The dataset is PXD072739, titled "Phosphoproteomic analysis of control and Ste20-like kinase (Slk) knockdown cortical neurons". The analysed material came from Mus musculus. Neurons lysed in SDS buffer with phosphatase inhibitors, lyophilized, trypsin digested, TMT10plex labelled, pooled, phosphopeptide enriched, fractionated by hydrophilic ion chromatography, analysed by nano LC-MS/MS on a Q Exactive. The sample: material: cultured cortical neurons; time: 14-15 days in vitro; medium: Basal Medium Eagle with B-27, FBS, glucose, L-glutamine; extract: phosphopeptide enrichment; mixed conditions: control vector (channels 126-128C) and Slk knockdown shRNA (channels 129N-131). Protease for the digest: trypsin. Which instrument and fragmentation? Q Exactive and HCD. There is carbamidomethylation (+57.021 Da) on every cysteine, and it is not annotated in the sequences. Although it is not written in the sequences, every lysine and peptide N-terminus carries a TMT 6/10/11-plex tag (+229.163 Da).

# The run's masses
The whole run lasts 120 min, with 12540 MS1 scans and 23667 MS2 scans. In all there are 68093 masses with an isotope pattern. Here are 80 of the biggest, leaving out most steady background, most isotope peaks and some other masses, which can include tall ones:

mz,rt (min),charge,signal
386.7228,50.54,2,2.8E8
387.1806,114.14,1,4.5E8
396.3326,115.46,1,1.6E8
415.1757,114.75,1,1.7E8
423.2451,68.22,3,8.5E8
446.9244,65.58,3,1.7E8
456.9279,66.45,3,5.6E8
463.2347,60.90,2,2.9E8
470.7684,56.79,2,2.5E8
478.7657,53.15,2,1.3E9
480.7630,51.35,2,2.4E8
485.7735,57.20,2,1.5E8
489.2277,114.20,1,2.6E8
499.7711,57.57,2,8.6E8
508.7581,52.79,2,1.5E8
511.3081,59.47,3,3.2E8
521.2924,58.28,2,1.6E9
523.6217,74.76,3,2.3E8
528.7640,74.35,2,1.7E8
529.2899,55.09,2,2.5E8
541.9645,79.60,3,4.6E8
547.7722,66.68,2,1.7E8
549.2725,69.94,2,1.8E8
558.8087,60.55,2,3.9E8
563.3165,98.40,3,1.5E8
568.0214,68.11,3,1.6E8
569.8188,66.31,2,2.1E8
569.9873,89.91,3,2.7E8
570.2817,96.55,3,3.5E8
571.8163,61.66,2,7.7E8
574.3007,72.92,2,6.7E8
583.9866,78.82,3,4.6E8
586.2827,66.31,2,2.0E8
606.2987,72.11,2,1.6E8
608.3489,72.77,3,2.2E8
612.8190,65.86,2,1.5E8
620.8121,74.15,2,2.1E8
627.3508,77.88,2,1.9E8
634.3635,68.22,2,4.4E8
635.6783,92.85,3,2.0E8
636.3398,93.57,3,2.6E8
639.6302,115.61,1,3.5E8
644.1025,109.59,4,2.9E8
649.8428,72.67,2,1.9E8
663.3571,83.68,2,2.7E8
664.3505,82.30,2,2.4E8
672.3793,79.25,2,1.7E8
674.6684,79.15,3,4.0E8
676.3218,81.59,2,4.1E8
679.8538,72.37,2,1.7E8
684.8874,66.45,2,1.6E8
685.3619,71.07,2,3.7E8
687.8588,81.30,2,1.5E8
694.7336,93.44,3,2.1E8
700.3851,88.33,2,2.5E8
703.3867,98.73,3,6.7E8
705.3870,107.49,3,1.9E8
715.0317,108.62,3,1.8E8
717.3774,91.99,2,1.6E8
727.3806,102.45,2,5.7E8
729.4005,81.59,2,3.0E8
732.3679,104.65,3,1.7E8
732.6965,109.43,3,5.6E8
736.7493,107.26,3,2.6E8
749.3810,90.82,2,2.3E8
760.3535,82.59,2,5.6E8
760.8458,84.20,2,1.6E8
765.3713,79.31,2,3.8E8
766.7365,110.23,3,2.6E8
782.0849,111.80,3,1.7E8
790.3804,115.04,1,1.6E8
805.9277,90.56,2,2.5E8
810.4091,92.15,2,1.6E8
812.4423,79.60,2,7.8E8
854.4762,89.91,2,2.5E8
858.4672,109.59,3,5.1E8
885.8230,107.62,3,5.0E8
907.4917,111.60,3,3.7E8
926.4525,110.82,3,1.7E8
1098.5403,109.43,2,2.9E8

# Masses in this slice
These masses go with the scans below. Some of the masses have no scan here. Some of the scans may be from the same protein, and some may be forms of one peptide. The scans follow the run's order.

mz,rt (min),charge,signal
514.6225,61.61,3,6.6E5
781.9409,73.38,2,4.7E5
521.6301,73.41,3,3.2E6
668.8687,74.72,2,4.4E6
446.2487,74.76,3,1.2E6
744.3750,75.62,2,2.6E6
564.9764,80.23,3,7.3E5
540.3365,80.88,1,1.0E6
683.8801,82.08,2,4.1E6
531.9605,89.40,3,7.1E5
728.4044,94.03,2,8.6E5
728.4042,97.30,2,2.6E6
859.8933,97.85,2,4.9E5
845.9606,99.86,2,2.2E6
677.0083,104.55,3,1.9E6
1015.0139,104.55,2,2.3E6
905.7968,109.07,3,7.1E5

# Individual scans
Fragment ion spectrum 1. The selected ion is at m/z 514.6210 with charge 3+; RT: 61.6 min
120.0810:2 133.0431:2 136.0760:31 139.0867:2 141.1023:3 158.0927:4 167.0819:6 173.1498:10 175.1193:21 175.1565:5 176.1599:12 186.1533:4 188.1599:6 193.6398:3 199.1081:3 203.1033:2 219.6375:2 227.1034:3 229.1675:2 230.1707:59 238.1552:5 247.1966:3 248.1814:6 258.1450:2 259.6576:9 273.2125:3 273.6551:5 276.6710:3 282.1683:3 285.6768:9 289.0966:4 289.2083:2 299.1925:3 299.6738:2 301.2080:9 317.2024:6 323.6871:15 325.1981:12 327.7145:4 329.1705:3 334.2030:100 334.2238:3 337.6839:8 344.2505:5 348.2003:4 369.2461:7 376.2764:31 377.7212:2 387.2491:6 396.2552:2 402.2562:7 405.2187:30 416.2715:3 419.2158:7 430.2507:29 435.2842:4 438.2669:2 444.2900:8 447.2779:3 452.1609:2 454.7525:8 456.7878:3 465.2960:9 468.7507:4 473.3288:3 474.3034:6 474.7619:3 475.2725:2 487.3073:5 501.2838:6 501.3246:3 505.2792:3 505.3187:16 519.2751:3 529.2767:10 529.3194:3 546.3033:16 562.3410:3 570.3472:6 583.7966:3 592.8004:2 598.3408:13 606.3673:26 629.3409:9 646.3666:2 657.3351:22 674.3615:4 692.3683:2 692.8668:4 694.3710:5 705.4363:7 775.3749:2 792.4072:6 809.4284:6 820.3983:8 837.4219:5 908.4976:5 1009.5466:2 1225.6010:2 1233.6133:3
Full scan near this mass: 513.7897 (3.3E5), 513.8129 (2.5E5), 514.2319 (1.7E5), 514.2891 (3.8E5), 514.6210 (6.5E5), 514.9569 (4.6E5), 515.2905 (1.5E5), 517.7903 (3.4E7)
Assigned peaks: 376.2764 (y1), 505.3187 (y2), 606.3673 (y3), 705.4363 (y4), 193.6398 (b1(2+)), 546.3033 (b2), 273.6551 (b2(2+)), 674.3615 (b3), 337.6839 (b3(2+)), 837.4219 (b4), 419.2158 (b4(2+)), 468.7507 (b5(2+)), 519.2751 (b6(2+)), 583.7966 (b7(2+)), 487.3073 (y2-18), 529.2767 (b2-17), 657.3351 (b3-17), 329.1705 (b3-17(2+)), 820.3983 (b4-17), 646.3666 (a3), 809.4284 (a4), 452.1609 (internal CQY), 133.0431 (C(cam) immonium), 136.0760 (Y immonium), 230.1707 (cleaved tag)
Proposed peptides: {"RCQYVTEK": "near certain, 99%"}
Source protein: Fructose-bisphosphate aldolase A (Aldoa, P05064) (or a close relative)

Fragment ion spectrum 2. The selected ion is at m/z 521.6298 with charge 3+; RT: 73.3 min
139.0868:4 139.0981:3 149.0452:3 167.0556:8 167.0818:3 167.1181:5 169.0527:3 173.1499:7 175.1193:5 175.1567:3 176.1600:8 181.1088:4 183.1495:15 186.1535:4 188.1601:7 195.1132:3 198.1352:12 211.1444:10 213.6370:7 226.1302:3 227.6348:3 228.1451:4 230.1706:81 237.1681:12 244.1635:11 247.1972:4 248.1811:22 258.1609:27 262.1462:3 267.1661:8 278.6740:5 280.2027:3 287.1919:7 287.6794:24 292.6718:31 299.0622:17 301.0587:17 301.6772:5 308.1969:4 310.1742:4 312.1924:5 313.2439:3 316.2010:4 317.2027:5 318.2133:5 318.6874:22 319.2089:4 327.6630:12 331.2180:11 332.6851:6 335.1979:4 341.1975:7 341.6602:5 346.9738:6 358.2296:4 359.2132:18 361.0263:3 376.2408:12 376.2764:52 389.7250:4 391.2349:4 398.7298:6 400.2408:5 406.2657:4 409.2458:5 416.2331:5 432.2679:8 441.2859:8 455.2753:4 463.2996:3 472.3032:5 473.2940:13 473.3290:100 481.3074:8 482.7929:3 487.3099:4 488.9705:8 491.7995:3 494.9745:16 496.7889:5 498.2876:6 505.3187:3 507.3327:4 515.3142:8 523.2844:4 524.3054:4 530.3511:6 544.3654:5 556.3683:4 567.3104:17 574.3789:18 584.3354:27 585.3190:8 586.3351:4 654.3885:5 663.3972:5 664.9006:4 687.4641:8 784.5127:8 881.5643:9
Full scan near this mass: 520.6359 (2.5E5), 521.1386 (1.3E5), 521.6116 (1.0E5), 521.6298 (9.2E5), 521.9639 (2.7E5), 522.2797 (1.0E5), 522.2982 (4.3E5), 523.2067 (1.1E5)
Assigned peaks: 376.2764 (y1), 473.3290 (y2), 237.1681 (y2(2+)), 574.3789 (y3), 687.4641 (y4), 784.5127 (y5), 881.5643 (y6), 441.2859 (y6(2+)), 359.2132 (b1), 515.3142 (b2), 258.1609 (b2(2+)), 341.6602 (b3(2+)), 556.3683 (y3-18), 498.2876 (b2-17), 584.3354 (b3-98), 292.6718 (b3-98(2+)), 341.1975 (b4-98(2+)), 389.7250 (b5-98(2+)), 496.7889 (b7-98(2+)), 331.2180 (a1), 488.9705 (precursor-98(3+)), 308.1969 (internal PPL), 312.1924 (internal PLT), 409.2458 (internal PPLT), 230.1706 (cleaved tag)
Proposed peptides: {"ERS(ph)PPLTPK": "near certain, 99%"}
Source protein: Jouberin (Ahi1, Q8K3E5)

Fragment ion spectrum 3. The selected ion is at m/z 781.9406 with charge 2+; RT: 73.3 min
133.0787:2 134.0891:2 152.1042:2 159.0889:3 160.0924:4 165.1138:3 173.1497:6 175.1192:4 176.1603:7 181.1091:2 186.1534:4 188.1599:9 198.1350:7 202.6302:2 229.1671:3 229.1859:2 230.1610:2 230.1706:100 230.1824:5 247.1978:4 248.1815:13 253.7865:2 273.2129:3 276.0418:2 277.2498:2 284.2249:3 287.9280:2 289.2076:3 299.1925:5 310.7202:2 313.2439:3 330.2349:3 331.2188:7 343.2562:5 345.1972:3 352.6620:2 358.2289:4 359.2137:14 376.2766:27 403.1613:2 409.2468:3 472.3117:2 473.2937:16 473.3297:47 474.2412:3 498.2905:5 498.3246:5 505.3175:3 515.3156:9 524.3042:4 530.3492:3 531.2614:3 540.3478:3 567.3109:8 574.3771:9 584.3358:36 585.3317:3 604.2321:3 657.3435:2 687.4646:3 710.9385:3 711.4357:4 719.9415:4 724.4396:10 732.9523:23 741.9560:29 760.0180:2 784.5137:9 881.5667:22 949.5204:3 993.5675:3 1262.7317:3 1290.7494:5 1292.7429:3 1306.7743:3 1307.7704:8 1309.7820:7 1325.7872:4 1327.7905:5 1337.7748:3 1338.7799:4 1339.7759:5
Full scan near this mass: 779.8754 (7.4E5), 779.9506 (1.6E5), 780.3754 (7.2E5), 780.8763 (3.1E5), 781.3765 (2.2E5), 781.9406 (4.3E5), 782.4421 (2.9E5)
The same neutral mass as scan 2, in a different charge state and at about the same time. The peaks in common include scan 2's b1, b2, y1, y2, y3, y4, y5 and y6.
Assigned peaks: 376.2766 (y1), 473.3297 (y2), 574.3771 (y3), 687.4646 (y4), 784.5137 (y5), 881.5667 (y6), 359.2137 (b1), 515.3156 (b2), 498.2905 (b2-17), 584.3358 (b3-98), 331.2188 (a1), 732.9523 (precursor-98(2+)), 409.2468 (internal PPLT), 230.1706 (cleaved tag)
Proposed peptides: {"ERS(ph)PPLTPK": "near certain, 99%"}
Source protein: Jouberin (Ahi1, Q8K3E5)

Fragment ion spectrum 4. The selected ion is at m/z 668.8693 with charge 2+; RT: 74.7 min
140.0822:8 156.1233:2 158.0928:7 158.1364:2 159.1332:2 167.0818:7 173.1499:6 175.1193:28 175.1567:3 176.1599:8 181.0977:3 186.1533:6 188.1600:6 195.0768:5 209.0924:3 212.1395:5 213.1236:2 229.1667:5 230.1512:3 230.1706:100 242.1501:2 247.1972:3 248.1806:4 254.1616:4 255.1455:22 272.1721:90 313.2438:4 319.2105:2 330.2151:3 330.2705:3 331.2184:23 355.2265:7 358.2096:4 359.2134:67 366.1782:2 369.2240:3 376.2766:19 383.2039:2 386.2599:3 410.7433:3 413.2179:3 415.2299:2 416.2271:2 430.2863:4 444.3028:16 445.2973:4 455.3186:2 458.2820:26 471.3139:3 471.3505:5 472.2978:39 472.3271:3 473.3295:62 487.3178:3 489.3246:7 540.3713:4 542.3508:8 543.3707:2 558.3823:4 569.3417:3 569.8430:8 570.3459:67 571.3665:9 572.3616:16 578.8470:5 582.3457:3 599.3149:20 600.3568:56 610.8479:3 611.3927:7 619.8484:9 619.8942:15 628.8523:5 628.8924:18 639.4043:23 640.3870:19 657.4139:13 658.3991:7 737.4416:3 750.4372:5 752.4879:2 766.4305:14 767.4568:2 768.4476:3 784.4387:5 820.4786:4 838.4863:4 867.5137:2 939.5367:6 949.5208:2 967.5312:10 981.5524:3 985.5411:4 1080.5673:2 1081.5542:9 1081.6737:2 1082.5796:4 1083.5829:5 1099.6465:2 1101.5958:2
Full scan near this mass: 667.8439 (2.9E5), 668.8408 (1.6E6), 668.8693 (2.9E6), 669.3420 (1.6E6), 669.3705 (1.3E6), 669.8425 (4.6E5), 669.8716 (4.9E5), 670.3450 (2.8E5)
Assigned peaks: 376.2766 (y1), 473.3295 (y2), 359.2134 (b1), 472.2978 (b2), 600.3568 (b3), 455.3186 (y2-18), 542.3508 (y3-98), 639.4043 (y4-98), 767.4568 (y5-98), 582.3457 (b3-18), 766.4305 (b5-98), 331.2184 (a1), 444.3028 (a2), 572.3616 (a3), 230.1706 (cleaved tag)
Proposed peptides: {"EIQPS(ph)PK": "near certain, 98%"}
Source protein: Voltage-dependent L-type calcium channel subunit alpha-1C (Cacna1c, Q01815)

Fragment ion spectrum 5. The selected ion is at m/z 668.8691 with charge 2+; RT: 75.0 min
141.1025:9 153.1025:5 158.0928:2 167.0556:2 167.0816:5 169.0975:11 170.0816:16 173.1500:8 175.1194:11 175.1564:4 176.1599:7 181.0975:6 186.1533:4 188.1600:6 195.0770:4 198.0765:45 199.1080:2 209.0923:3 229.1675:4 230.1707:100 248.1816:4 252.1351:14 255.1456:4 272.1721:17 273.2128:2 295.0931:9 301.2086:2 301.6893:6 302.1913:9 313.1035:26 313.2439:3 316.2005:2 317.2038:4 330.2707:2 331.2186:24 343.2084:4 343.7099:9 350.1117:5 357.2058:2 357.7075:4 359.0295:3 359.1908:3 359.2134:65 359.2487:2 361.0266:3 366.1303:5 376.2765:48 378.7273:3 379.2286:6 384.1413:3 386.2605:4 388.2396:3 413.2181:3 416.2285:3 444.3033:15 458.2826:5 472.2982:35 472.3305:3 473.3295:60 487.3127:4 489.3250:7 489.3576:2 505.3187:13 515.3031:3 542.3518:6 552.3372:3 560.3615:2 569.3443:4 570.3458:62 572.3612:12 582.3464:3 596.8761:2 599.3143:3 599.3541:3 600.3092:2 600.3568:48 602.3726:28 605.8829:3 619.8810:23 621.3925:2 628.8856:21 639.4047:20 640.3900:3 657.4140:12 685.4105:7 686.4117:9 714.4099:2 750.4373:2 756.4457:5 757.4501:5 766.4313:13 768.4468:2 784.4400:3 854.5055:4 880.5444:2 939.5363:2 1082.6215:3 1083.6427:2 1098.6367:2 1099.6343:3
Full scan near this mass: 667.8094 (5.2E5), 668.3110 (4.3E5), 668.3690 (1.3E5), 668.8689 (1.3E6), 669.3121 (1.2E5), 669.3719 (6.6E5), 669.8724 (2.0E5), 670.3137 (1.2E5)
The same precursor as scan 4 and at about the same time. The peaks in common include scan 4's b1, b2, b3, y1 and y2.
Assigned peaks: 376.2765 (y1), 473.3295 (y2), 359.2134 (b1), 472.2982 (b2), 600.3568 (b3), 359.2487 (y1-17), 542.3518 (y3-98), 639.4047 (y4-98), 880.5444 (y6-98), 582.3464 (b3-18), 766.4313 (b5-98), 331.2186 (a1), 444.3033 (a2), 572.3612 (a3), 619.8810 (precursor-98(2+)), 230.1707 (cleaved tag)
Proposed peptides: {"EIQPS(ph)PK": "near certain, 99%"}
Source protein: Voltage-dependent L-type calcium channel subunit alpha-1C (Cacna1c, Q01815)

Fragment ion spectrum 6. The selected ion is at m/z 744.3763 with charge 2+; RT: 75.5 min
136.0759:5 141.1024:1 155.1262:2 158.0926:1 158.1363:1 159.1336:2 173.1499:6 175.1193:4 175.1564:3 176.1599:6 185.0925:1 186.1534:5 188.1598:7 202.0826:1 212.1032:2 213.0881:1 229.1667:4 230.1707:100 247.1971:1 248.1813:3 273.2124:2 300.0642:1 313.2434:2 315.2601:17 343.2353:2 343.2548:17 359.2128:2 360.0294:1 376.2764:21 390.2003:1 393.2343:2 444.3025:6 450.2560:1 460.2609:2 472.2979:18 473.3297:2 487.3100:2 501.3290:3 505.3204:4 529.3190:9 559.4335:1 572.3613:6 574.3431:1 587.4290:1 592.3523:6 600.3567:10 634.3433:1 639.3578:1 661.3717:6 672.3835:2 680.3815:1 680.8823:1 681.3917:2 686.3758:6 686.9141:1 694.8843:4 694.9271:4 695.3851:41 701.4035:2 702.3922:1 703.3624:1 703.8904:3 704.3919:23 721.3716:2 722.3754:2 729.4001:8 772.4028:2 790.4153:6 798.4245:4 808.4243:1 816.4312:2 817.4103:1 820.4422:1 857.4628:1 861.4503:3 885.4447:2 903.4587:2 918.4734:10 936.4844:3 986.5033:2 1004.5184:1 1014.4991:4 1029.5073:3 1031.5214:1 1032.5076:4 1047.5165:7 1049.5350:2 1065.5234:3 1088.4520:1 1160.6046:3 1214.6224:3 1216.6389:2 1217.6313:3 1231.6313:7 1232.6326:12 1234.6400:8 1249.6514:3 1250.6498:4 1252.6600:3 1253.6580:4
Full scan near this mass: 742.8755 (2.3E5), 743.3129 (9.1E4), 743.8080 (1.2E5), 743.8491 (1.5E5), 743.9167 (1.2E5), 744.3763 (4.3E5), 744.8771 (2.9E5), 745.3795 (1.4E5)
Assigned peaks: 376.2764 (y1), 505.3204 (y2), 592.3523 (y3), 343.2548 (b1), 472.2979 (b2), 529.3190 (b3), 600.3567 (b4), 729.4001 (b5), 487.3100 (y2-18), 574.3431 (y3-18), 661.3717 (y4-98), 790.4153 (y5-98), 861.4503 (y6-98), 918.4734 (y7-98), 1047.5165 (y8-98), 798.4245 (b6-98), 1014.4991 (b8-98), 315.2601 (a1), 444.3025 (a2), 501.3290 (a3), 572.3613 (a4), 701.4035 (a5), 695.3851 (precursor-98(2+)), 230.1707 (cleaved tag)
Proposed peptides: {"LEGAES(ph)SEK": "likely, 65%", "LEGAESS(ph)EK": "long shot, 35%"}
Source protein: Voltage-dependent L-type calcium channel subunit alpha-1C (Cacna1c, Q01815)

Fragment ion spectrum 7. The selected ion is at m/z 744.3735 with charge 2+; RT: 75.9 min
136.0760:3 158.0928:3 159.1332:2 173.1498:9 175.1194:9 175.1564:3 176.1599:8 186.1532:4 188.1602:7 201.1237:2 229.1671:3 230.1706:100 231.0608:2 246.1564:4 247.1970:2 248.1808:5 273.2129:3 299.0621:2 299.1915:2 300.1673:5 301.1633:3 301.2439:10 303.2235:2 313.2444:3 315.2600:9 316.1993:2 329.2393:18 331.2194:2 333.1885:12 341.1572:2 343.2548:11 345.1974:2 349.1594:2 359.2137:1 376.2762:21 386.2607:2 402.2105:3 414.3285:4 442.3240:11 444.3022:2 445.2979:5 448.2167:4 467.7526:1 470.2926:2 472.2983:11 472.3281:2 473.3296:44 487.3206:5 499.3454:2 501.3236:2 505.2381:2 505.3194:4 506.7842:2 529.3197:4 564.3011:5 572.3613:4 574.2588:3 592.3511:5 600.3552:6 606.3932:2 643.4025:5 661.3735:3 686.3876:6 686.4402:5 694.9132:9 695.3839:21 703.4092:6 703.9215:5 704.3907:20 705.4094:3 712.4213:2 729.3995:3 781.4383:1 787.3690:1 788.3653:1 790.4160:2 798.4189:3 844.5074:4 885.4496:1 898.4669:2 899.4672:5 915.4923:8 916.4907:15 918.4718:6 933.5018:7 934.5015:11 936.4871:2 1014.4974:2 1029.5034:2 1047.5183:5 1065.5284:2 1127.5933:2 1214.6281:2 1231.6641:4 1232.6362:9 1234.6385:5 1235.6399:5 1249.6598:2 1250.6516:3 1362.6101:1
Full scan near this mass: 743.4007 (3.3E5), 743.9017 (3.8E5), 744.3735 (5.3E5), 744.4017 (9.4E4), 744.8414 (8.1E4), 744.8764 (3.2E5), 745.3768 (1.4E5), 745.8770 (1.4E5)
Assigned peaks: 376.2762 (y1), 505.3194 (y2), 592.3511 (y3), 343.2548 (b1), 472.2983 (b2), 529.3197 (b3), 600.3552 (b4), 729.3995 (b5), 661.3735 (y4-98), 790.4160 (y5-98), 918.4718 (y7-98), 1047.5183 (y8-98), 798.4189 (b6-98), 885.4496 (b7-98), 1014.4974 (b8-98), 315.2600 (a1), 444.3022 (a2), 501.3236 (a3), 572.3613 (a4), 695.3839 (precursor-98(2+)), 230.1706 (cleaved tag)
Proposed peptides: {"LEGAES(ph)SEK": "near certain, 98%"}
Source protein: Voltage-dependent L-type calcium channel subunit alpha-1C (Cacna1c, Q01815)

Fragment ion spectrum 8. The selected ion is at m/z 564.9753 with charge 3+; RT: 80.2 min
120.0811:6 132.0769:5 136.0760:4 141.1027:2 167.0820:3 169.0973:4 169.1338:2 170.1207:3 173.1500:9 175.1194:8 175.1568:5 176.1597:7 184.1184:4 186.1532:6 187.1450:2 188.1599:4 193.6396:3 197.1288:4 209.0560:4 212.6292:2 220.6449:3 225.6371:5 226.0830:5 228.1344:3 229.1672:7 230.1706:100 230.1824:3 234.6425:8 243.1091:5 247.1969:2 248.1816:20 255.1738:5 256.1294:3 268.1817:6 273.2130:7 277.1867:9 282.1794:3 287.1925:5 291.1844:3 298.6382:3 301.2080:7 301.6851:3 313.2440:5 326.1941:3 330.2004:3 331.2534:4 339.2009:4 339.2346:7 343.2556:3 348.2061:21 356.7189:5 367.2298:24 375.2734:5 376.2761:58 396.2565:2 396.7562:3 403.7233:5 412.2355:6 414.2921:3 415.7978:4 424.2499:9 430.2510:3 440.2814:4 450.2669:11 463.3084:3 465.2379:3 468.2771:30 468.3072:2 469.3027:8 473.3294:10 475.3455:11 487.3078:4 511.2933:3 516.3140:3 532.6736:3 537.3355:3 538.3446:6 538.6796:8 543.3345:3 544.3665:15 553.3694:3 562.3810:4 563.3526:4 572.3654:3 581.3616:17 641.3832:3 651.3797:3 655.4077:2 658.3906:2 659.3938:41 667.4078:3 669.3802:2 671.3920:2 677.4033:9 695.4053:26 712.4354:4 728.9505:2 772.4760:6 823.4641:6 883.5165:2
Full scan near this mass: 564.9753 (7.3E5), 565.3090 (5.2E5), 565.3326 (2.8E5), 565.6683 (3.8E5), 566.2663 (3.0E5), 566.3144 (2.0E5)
Assigned peaks: 376.2761 (y1), 475.3455 (y2), 367.2298 (b1), 184.1184 (b1(2+)), 468.2771 (b2), 234.6425 (b2(2+)), 581.3616 (b3), 291.1844 (b3(2+)), 695.4053 (b4), 348.2061 (b4(2+)), 823.4641 (b5), 412.2355 (b5(2+)), 544.3665 (y3-98), 659.3938 (y4-98), 330.2004 (y4-98(2+)), 772.4760 (y5-98), 450.2669 (b2-18), 225.6371 (b2-18(2+)), 563.3526 (b3-18), 282.1794 (b3-18(2+)), 339.2009 (b4-18(2+)), 403.7233 (b5-17(2+)), 339.2346 (a1), 440.2814 (a2), 553.3694 (a3), 667.4078 (a4), 228.1344 (internal LN), 243.1091 (internal NQ), 230.1706 (cleaved tag)
Proposed peptides: {"HTLNQIDS(ph)VK": "near certain, 99%"}
Source protein: Alpha-2-HS-glycoprotein (AHSG, P12763, Bos taurus), a common contaminant

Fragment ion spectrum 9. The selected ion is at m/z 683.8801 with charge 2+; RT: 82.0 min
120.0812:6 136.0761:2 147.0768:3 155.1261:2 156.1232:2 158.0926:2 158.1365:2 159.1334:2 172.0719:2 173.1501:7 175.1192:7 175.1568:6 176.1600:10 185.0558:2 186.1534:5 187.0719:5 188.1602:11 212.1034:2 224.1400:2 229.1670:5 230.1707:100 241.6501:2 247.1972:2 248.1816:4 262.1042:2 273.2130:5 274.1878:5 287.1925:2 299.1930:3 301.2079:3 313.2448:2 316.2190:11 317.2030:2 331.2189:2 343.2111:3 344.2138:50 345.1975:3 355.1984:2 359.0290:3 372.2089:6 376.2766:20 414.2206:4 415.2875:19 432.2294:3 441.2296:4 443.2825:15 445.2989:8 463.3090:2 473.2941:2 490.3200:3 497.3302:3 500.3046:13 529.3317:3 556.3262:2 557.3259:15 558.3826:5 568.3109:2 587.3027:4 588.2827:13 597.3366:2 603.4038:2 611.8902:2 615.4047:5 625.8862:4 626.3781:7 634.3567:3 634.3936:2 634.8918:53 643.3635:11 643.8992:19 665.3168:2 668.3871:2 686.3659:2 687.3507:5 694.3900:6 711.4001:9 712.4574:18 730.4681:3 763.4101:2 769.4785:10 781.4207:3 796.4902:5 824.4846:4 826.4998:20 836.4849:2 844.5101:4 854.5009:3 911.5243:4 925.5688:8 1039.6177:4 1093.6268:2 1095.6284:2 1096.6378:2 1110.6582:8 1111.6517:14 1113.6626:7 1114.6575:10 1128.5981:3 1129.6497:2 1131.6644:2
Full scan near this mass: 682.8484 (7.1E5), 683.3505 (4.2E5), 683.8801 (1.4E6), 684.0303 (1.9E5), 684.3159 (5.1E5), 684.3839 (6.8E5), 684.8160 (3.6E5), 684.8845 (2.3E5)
Assigned peaks: 376.2766 (y1), 344.2138 (b1), 443.2825 (b2), 500.3046 (b3), 557.3259 (b4), 711.4001 (b6), 824.4846 (b7), 445.2989 (y2-98), 558.3826 (y3-98), 615.4047 (y4-98), 712.4574 (y5-98), 769.4785 (y6-98), 826.4998 (y7-98), 925.5688 (y8-98), 316.2190 (a1), 415.2875 (a2), 529.3317 (a4), 796.4902 (a7), 634.8918 (precursor-98(2+)), 212.1034 (internal GGP), 230.1707 (cleaved tag)
Proposed peptides: {"NVGGPGLS(ph)K": "near certain, 99%"}
Source protein: Purine-rich element-binding protein gamma (Purg, Q8R4E6)

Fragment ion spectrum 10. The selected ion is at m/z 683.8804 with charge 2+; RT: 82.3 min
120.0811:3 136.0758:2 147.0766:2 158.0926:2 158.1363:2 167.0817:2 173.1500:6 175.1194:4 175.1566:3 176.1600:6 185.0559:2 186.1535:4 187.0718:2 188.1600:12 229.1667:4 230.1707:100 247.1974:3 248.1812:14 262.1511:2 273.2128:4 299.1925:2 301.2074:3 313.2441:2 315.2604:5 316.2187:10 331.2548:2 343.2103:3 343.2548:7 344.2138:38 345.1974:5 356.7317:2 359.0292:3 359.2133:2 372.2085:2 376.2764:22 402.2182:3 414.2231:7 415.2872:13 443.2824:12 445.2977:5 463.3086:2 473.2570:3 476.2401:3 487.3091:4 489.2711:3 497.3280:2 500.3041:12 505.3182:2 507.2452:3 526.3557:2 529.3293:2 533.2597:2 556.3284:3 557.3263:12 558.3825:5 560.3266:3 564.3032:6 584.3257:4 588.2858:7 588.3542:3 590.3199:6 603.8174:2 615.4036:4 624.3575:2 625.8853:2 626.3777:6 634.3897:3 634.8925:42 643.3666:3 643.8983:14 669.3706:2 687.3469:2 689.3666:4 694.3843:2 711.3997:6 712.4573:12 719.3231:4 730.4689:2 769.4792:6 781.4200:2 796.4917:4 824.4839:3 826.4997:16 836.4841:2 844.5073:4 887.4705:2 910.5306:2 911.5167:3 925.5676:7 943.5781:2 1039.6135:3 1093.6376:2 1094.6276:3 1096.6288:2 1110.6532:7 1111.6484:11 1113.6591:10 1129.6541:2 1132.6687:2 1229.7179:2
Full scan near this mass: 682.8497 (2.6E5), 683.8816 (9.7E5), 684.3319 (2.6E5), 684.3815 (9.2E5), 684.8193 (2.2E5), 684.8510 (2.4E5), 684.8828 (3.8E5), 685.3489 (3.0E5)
Same precursor as scan 9 and at about the same time. Recurring here: that scan's b1, b2, b3, b4, b6, b7 and y1.
Assigned peaks: 376.2764 (y1), 344.2138 (b1), 443.2824 (b2), 500.3041 (b3), 557.3263 (b4), 711.3997 (b6), 824.4839 (b7), 445.2977 (y2-98), 558.3825 (y3-98), 615.4036 (y4-98), 712.4573 (y5-98), 356.7317 (y5-98(2+)), 769.4792 (y6-98), 826.4997 (y7-98), 925.5676 (y8-98), 316.2187 (a1), 415.2872 (a2), 529.3293 (a4), 796.4917 (a7), 634.8925 (precursor-98(2+)), 230.1707 (cleaved tag)
Proposed peptides: {"NVGGPGLS(ph)K": "near certain, 99%"}
Source protein: Purine-rich element-binding protein gamma (Purg, Q8R4E6)

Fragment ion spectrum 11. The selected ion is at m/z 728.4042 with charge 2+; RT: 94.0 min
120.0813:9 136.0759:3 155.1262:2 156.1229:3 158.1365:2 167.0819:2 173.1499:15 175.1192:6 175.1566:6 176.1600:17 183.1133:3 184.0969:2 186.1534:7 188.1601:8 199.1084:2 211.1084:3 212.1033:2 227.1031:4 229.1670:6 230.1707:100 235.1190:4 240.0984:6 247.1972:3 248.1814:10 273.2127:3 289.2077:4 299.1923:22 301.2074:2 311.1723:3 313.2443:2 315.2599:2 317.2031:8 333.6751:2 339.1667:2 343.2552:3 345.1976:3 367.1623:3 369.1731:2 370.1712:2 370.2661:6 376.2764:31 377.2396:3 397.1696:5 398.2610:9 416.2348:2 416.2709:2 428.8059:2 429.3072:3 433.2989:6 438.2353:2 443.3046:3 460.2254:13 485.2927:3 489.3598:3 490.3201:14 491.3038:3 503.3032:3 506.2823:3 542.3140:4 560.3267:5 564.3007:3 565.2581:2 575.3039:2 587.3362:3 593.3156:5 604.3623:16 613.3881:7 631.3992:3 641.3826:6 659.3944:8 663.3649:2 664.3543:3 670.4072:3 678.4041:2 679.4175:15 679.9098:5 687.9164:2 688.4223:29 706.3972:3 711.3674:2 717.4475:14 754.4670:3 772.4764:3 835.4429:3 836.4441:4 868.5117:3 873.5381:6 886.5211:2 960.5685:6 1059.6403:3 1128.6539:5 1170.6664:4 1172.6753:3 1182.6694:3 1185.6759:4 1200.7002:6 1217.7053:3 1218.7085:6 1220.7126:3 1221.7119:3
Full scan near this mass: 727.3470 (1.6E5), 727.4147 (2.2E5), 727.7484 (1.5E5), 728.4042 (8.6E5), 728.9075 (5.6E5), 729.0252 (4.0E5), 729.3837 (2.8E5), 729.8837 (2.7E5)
Assigned peaks: 376.2764 (y1), 433.2989 (y2), 490.3201 (y3), 604.3623 (y4), 717.4475 (y5), 873.5381 (y7), 960.5685 (y8), 1059.6403 (y9), 397.1696 (b1), 416.2709 (y2-17), 587.3362 (y4-17), 398.2610 (b2-98), 485.2927 (b3-98), 565.2581 (b3-18), 542.3140 (b4-98), 641.3826 (b5-98), 754.4670 (b6-98), 868.5117 (b7-98), 369.1731 (a1), 679.4175 (precursor-98(2+)), 230.1707 (cleaved tag)
Proposed peptides: {"S(ph)VSGVLNGGK": "near certain, 99%"}
Source protein: Fibroblast growth factor 13 (Fgf13, P70377)

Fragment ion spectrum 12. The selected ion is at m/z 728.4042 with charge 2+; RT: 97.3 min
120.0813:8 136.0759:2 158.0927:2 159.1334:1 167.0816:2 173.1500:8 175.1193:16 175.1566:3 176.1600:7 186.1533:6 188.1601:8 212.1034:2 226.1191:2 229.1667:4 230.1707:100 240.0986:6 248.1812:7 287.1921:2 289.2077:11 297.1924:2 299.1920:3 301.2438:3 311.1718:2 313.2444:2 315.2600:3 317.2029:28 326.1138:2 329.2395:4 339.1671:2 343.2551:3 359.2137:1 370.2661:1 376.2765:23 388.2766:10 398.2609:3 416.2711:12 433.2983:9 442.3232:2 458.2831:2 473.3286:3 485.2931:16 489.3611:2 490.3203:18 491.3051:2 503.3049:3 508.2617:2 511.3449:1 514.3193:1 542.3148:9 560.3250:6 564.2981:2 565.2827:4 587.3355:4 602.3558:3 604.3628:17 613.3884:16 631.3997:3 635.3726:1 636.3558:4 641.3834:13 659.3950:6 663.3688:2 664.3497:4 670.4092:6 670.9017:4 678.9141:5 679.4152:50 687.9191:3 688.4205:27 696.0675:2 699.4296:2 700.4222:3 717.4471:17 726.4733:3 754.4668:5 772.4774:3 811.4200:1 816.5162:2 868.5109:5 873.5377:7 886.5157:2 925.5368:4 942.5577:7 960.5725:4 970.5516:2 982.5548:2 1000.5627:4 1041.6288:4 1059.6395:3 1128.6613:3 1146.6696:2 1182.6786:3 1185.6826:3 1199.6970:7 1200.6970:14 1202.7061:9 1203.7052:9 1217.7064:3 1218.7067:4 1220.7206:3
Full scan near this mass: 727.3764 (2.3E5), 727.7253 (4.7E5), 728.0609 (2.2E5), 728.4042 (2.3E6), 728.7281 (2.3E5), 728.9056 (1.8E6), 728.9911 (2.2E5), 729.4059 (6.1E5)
Same precursor as scan 11, but 3 min later. A modification may sit on another residue here, which would move the fragments between the two sites. Shared peaks include scan 11's y1, y2, y3, y4, y5 and y7.
Assigned peaks: 376.2765 (y1), 433.2983 (y2), 490.3203 (y3), 604.3628 (y4), 717.4471 (y5), 816.5162 (y6), 873.5377 (y7), 317.2029 (b1), 416.2711 (b2), 587.3355 (y4-17), 700.4222 (y5-17), 942.5577 (y8-98), 1041.6288 (y9-98), 398.2609 (b2-18), 485.2931 (b3-98), 542.3148 (b4-98), 641.3834 (b5-98), 754.4668 (b6-98), 868.5109 (b7-98), 925.5368 (b8-98), 982.5548 (b9-98), 289.2077 (a1), 388.2766 (a2), 679.4152 (precursor-98(2+)), 230.1707 (cleaved tag)
Proposed peptides: {"SVS(ph)GVLNGGK": "near certain, 99%"}
Source protein: Fibroblast growth factor 13 (Fgf13, P70377)

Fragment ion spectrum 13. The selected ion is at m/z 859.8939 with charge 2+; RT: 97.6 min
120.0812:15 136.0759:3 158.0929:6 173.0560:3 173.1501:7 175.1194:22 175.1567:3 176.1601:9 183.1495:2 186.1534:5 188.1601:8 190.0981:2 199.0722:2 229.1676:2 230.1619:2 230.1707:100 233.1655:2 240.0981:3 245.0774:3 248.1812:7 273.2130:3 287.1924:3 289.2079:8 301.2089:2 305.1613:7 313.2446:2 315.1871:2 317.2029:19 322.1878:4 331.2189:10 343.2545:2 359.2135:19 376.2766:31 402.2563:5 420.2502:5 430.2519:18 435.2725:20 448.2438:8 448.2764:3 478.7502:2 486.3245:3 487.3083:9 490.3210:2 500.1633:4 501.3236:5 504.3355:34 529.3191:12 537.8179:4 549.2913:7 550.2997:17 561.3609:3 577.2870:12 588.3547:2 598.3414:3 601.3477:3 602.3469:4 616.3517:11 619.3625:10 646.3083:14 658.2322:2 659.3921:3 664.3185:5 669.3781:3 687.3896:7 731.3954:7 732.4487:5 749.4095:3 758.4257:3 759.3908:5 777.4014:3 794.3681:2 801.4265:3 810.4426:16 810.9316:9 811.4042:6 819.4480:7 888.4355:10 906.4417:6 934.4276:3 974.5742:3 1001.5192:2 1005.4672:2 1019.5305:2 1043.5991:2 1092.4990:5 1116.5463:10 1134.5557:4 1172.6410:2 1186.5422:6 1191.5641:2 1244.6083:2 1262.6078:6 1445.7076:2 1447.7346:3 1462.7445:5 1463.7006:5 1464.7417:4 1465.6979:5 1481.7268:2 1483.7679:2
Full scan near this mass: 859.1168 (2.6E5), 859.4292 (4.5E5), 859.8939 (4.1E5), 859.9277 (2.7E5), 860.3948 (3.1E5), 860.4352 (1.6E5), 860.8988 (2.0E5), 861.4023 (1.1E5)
Assigned peaks: 175.1194 (y1), 322.1878 (y2), 435.2725 (y3), 550.2997 (y4), 794.3681 (y6), 359.2135 (b1), 430.2519 (b2), 529.3191 (b3), 616.3517 (b4), 687.3896 (b5), 758.4257 (b6), 158.0929 (y1-17), 305.1613 (y2-17), 934.4276 (y8-98), 1005.4672 (y9-98), 1092.4990 (y10-98), 1191.5641 (y11-98), 1262.6078 (y12-98), 598.3414 (b4-18), 669.3781 (b5-18), 1186.5422 (b10-98), 331.2189 (a1), 402.2563 (a2), 501.3236 (a3), 588.3547 (a4), 659.3921 (a5), 120.0812 (F immonium), 230.1707 (cleaved tag)
Proposed peptides: {"EAVSAAS(ph)EDDIFR": "near certain, 99%"}
Source protein: Voltage-dependent L-type calcium channel subunit alpha-1C (Cacna1c, Q01815)

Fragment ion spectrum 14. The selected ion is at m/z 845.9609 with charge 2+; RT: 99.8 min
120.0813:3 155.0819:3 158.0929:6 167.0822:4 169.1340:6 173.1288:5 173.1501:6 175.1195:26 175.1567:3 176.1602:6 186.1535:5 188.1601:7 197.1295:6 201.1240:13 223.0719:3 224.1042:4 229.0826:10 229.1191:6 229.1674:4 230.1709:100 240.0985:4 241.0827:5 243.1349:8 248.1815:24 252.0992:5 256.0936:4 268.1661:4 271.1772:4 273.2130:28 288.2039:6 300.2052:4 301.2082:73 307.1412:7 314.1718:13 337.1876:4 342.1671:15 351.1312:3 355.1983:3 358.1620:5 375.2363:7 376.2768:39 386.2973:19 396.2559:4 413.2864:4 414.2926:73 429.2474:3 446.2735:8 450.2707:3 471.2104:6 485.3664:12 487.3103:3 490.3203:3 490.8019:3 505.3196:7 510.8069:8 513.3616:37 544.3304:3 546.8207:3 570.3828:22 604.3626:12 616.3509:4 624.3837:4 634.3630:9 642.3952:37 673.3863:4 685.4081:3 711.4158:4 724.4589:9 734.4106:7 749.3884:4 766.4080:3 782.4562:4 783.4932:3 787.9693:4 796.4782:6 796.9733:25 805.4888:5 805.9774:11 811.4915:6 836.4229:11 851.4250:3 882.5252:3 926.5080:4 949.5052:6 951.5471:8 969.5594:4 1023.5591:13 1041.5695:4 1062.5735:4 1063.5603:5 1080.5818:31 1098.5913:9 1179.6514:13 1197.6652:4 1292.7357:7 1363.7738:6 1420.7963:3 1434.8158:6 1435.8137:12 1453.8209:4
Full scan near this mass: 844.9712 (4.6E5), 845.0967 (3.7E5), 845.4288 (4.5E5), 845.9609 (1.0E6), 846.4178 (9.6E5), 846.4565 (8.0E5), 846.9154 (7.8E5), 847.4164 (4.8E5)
Assigned peaks: 175.1195 (y1), 288.2039 (y2), 375.2363 (y3), 446.2735 (y4), 642.3952 (y6), 301.2082 (b1), 414.2926 (b2), 513.3616 (b3), 570.3828 (b4), 724.4589 (b6), 811.4915 (b7), 882.5252 (b8), 158.0929 (y1-17), 271.1772 (y2-17), 429.2474 (y4-17), 624.3837 (y6-18), 711.4158 (y7-98), 782.4562 (y8-98), 926.5080 (y10-98), 1023.5591 (y11-98), 1080.5818 (y12-98), 1179.6514 (y13-98), 1292.7357 (y14-98), 951.5471 (b9-98), 273.2130 (a1), 386.2973 (a2), 485.3664 (a3), 783.4932 (a7), 796.9733 (precursor-98(2+)), 155.0819 (internal GP), 169.1340 (internal PV-28), 173.1288 (internal SI-28), 197.1295 (internal PV), 201.1240 (internal SI), 268.1661 (internal PVA), 355.1983 (internal PVAS), 230.1709 (cleaved tag)
Proposed peptides: {"ALVGPGSAS(ph)PVASIR": "near certain, 99%"}
Source protein: Voltage-gated inwardly rectifying potassium channel KCNH2 (Kcnh2, O35219)

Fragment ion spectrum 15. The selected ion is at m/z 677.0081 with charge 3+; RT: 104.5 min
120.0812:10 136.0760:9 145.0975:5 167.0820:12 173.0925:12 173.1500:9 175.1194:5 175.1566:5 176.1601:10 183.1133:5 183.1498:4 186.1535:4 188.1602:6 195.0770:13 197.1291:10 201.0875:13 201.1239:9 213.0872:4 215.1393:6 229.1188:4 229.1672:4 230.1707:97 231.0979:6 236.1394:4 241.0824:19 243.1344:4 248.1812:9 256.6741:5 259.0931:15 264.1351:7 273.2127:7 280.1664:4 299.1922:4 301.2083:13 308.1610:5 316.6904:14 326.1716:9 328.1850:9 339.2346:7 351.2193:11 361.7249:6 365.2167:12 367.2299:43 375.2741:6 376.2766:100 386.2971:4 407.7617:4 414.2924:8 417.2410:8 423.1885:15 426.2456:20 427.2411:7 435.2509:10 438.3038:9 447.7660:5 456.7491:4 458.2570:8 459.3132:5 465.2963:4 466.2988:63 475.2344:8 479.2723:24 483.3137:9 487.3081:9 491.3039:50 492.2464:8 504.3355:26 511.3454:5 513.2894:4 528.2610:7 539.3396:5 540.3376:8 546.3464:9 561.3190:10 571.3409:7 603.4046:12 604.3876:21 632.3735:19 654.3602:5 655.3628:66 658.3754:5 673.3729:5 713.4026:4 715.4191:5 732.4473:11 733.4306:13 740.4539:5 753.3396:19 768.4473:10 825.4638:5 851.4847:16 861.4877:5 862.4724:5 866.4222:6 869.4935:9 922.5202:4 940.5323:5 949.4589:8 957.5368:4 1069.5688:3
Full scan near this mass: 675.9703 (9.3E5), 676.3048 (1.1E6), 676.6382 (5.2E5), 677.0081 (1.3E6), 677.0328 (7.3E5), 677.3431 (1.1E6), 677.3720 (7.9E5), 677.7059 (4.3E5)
Assigned peaks: 376.2766 (y1), 491.3039 (y2), 604.3876 (y3), 733.4306 (y4), 862.4724 (y5), 301.2083 (b1), 414.2924 (b2), 753.3396 (b5), 866.4222 (b6), 715.4191 (y4-18), 483.3137 (b3-98), 540.3376 (b4-98), 655.3628 (b5-98), 768.4473 (b6-98), 869.4935 (b7-98), 949.4589 (b7-18), 940.5323 (b8-98), 1069.5688 (b9-98), 273.2127 (a1), 386.2971 (a2), 230.1707 (cleaved tag)
Proposed peptides: {"AIS(ph)GDLTAEEELDK": "near certain, 99%"}
Source protein: Voltage-dependent L-type calcium channel subunit alpha-1C (Cacna1c, Q01815)

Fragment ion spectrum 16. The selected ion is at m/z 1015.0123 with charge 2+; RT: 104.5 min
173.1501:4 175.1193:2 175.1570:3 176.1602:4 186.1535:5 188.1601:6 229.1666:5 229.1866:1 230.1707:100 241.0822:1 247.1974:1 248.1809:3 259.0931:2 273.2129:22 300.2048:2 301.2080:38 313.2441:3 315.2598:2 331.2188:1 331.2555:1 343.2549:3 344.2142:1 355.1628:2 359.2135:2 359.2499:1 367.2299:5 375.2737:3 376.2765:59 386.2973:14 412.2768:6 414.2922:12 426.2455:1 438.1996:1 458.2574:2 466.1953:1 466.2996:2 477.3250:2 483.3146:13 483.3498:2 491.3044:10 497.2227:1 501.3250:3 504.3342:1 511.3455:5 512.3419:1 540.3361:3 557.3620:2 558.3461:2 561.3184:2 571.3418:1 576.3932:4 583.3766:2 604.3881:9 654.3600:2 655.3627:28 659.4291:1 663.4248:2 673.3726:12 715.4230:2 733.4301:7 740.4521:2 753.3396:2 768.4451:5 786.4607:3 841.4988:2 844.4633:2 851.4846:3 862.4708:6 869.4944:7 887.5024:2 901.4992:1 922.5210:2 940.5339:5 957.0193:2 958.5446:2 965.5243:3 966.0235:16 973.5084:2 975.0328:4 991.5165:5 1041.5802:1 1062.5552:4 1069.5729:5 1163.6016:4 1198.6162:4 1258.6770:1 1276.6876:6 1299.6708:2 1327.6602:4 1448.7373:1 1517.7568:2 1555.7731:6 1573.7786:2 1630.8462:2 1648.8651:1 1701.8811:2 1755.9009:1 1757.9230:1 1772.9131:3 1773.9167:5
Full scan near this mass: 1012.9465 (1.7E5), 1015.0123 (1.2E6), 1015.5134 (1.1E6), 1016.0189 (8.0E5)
Same neutral mass as scan 15, in a different charge state and at about the same time. The peaks in common include scan 15's b1, b2, b5, y1, y2, y3, y4 and y5.
Assigned peaks: 376.2765 (y1), 491.3044 (y2), 604.3881 (y3), 733.4301 (y4), 862.4708 (y5), 991.5165 (y6), 1062.5552 (y7), 1163.6016 (y8), 1276.6876 (y9), 1448.7373 (y11), 301.2080 (b1), 414.2922 (b2), 753.3396 (b5), 359.2499 (y1-17), 715.4230 (y4-18), 844.4633 (y5-18), 973.5084 (y6-18), 1258.6770 (y9-18), 1517.7568 (y12-98), 1630.8462 (y13-98), 483.3146 (b3-98), 540.3361 (b4-98), 655.3627 (b5-98), 768.4451 (b6-98), 869.4944 (b7-98), 940.5339 (b8-98), 1069.5729 (b9-98), 1198.6162 (b10-98), 1327.6602 (b11-98), 1555.7731 (b13-98), 273.2129 (a1), 386.2973 (a2), 966.0235 (precursor-98(2+)), 241.0822 (internal EE-18), 259.0931 (internal EE), 230.1707 (cleaved tag)
Proposed peptides: {"AIS(ph)GDLTAEEELDK": "near certain, 98%"}
Source protein: Voltage-dependent L-type calcium channel subunit alpha-1C (Cacna1c, Q01815)

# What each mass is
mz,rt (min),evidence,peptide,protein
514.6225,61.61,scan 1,RCQYVTEK,Aldoa (or a close relative)
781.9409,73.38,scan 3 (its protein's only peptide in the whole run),ERS(ph)PPLTPK,Ahi1 (rests on one peptide)
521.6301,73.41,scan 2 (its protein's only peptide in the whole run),ERS(ph)PPLTPK,Ahi1 (rests on one peptide)
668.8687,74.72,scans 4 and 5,EIQPS(ph)PK,Cacna1c
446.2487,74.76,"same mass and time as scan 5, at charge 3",EIQPS(ph)PK,Cacna1c
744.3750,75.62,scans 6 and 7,LEGAES(ph)SEK,Cacna1c
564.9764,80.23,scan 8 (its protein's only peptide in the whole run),HTLNQIDS(ph)VK,"AHSG of Bos taurus, a contaminant (rests on one peptide)"
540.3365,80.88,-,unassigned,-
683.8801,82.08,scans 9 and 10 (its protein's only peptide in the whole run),NVGGPGLS(ph)K,Purg (rests on one peptide)
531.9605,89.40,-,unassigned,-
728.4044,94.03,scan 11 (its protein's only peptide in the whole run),S(ph)VSGVLNGGK,Fgf13 (rests on one peptide)
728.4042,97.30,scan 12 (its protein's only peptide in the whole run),SVS(ph)GVLNGGK,Fgf13 (rests on one peptide)
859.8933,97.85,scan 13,EAVSAAS(ph)EDDIFR,Cacna1c
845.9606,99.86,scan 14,ALVGPGSAS(ph)PVASIR,Kcnh2
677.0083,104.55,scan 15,AIS(ph)GDLTAEEELDK,Cacna1c
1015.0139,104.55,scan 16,AIS(ph)GDLTAEEELDK,Cacna1c
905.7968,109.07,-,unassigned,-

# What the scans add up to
- Scans 4, 5, 6, 7, 13, 15 and 16: 4 peptides of Voltage-dependent L-type calcium channel subunit alpha-1C (Cacna1c, Q01815). These scans cover residues 1668-1681, 1685-1697, 1877-1883 and 1973-1981 of its 2139 residues.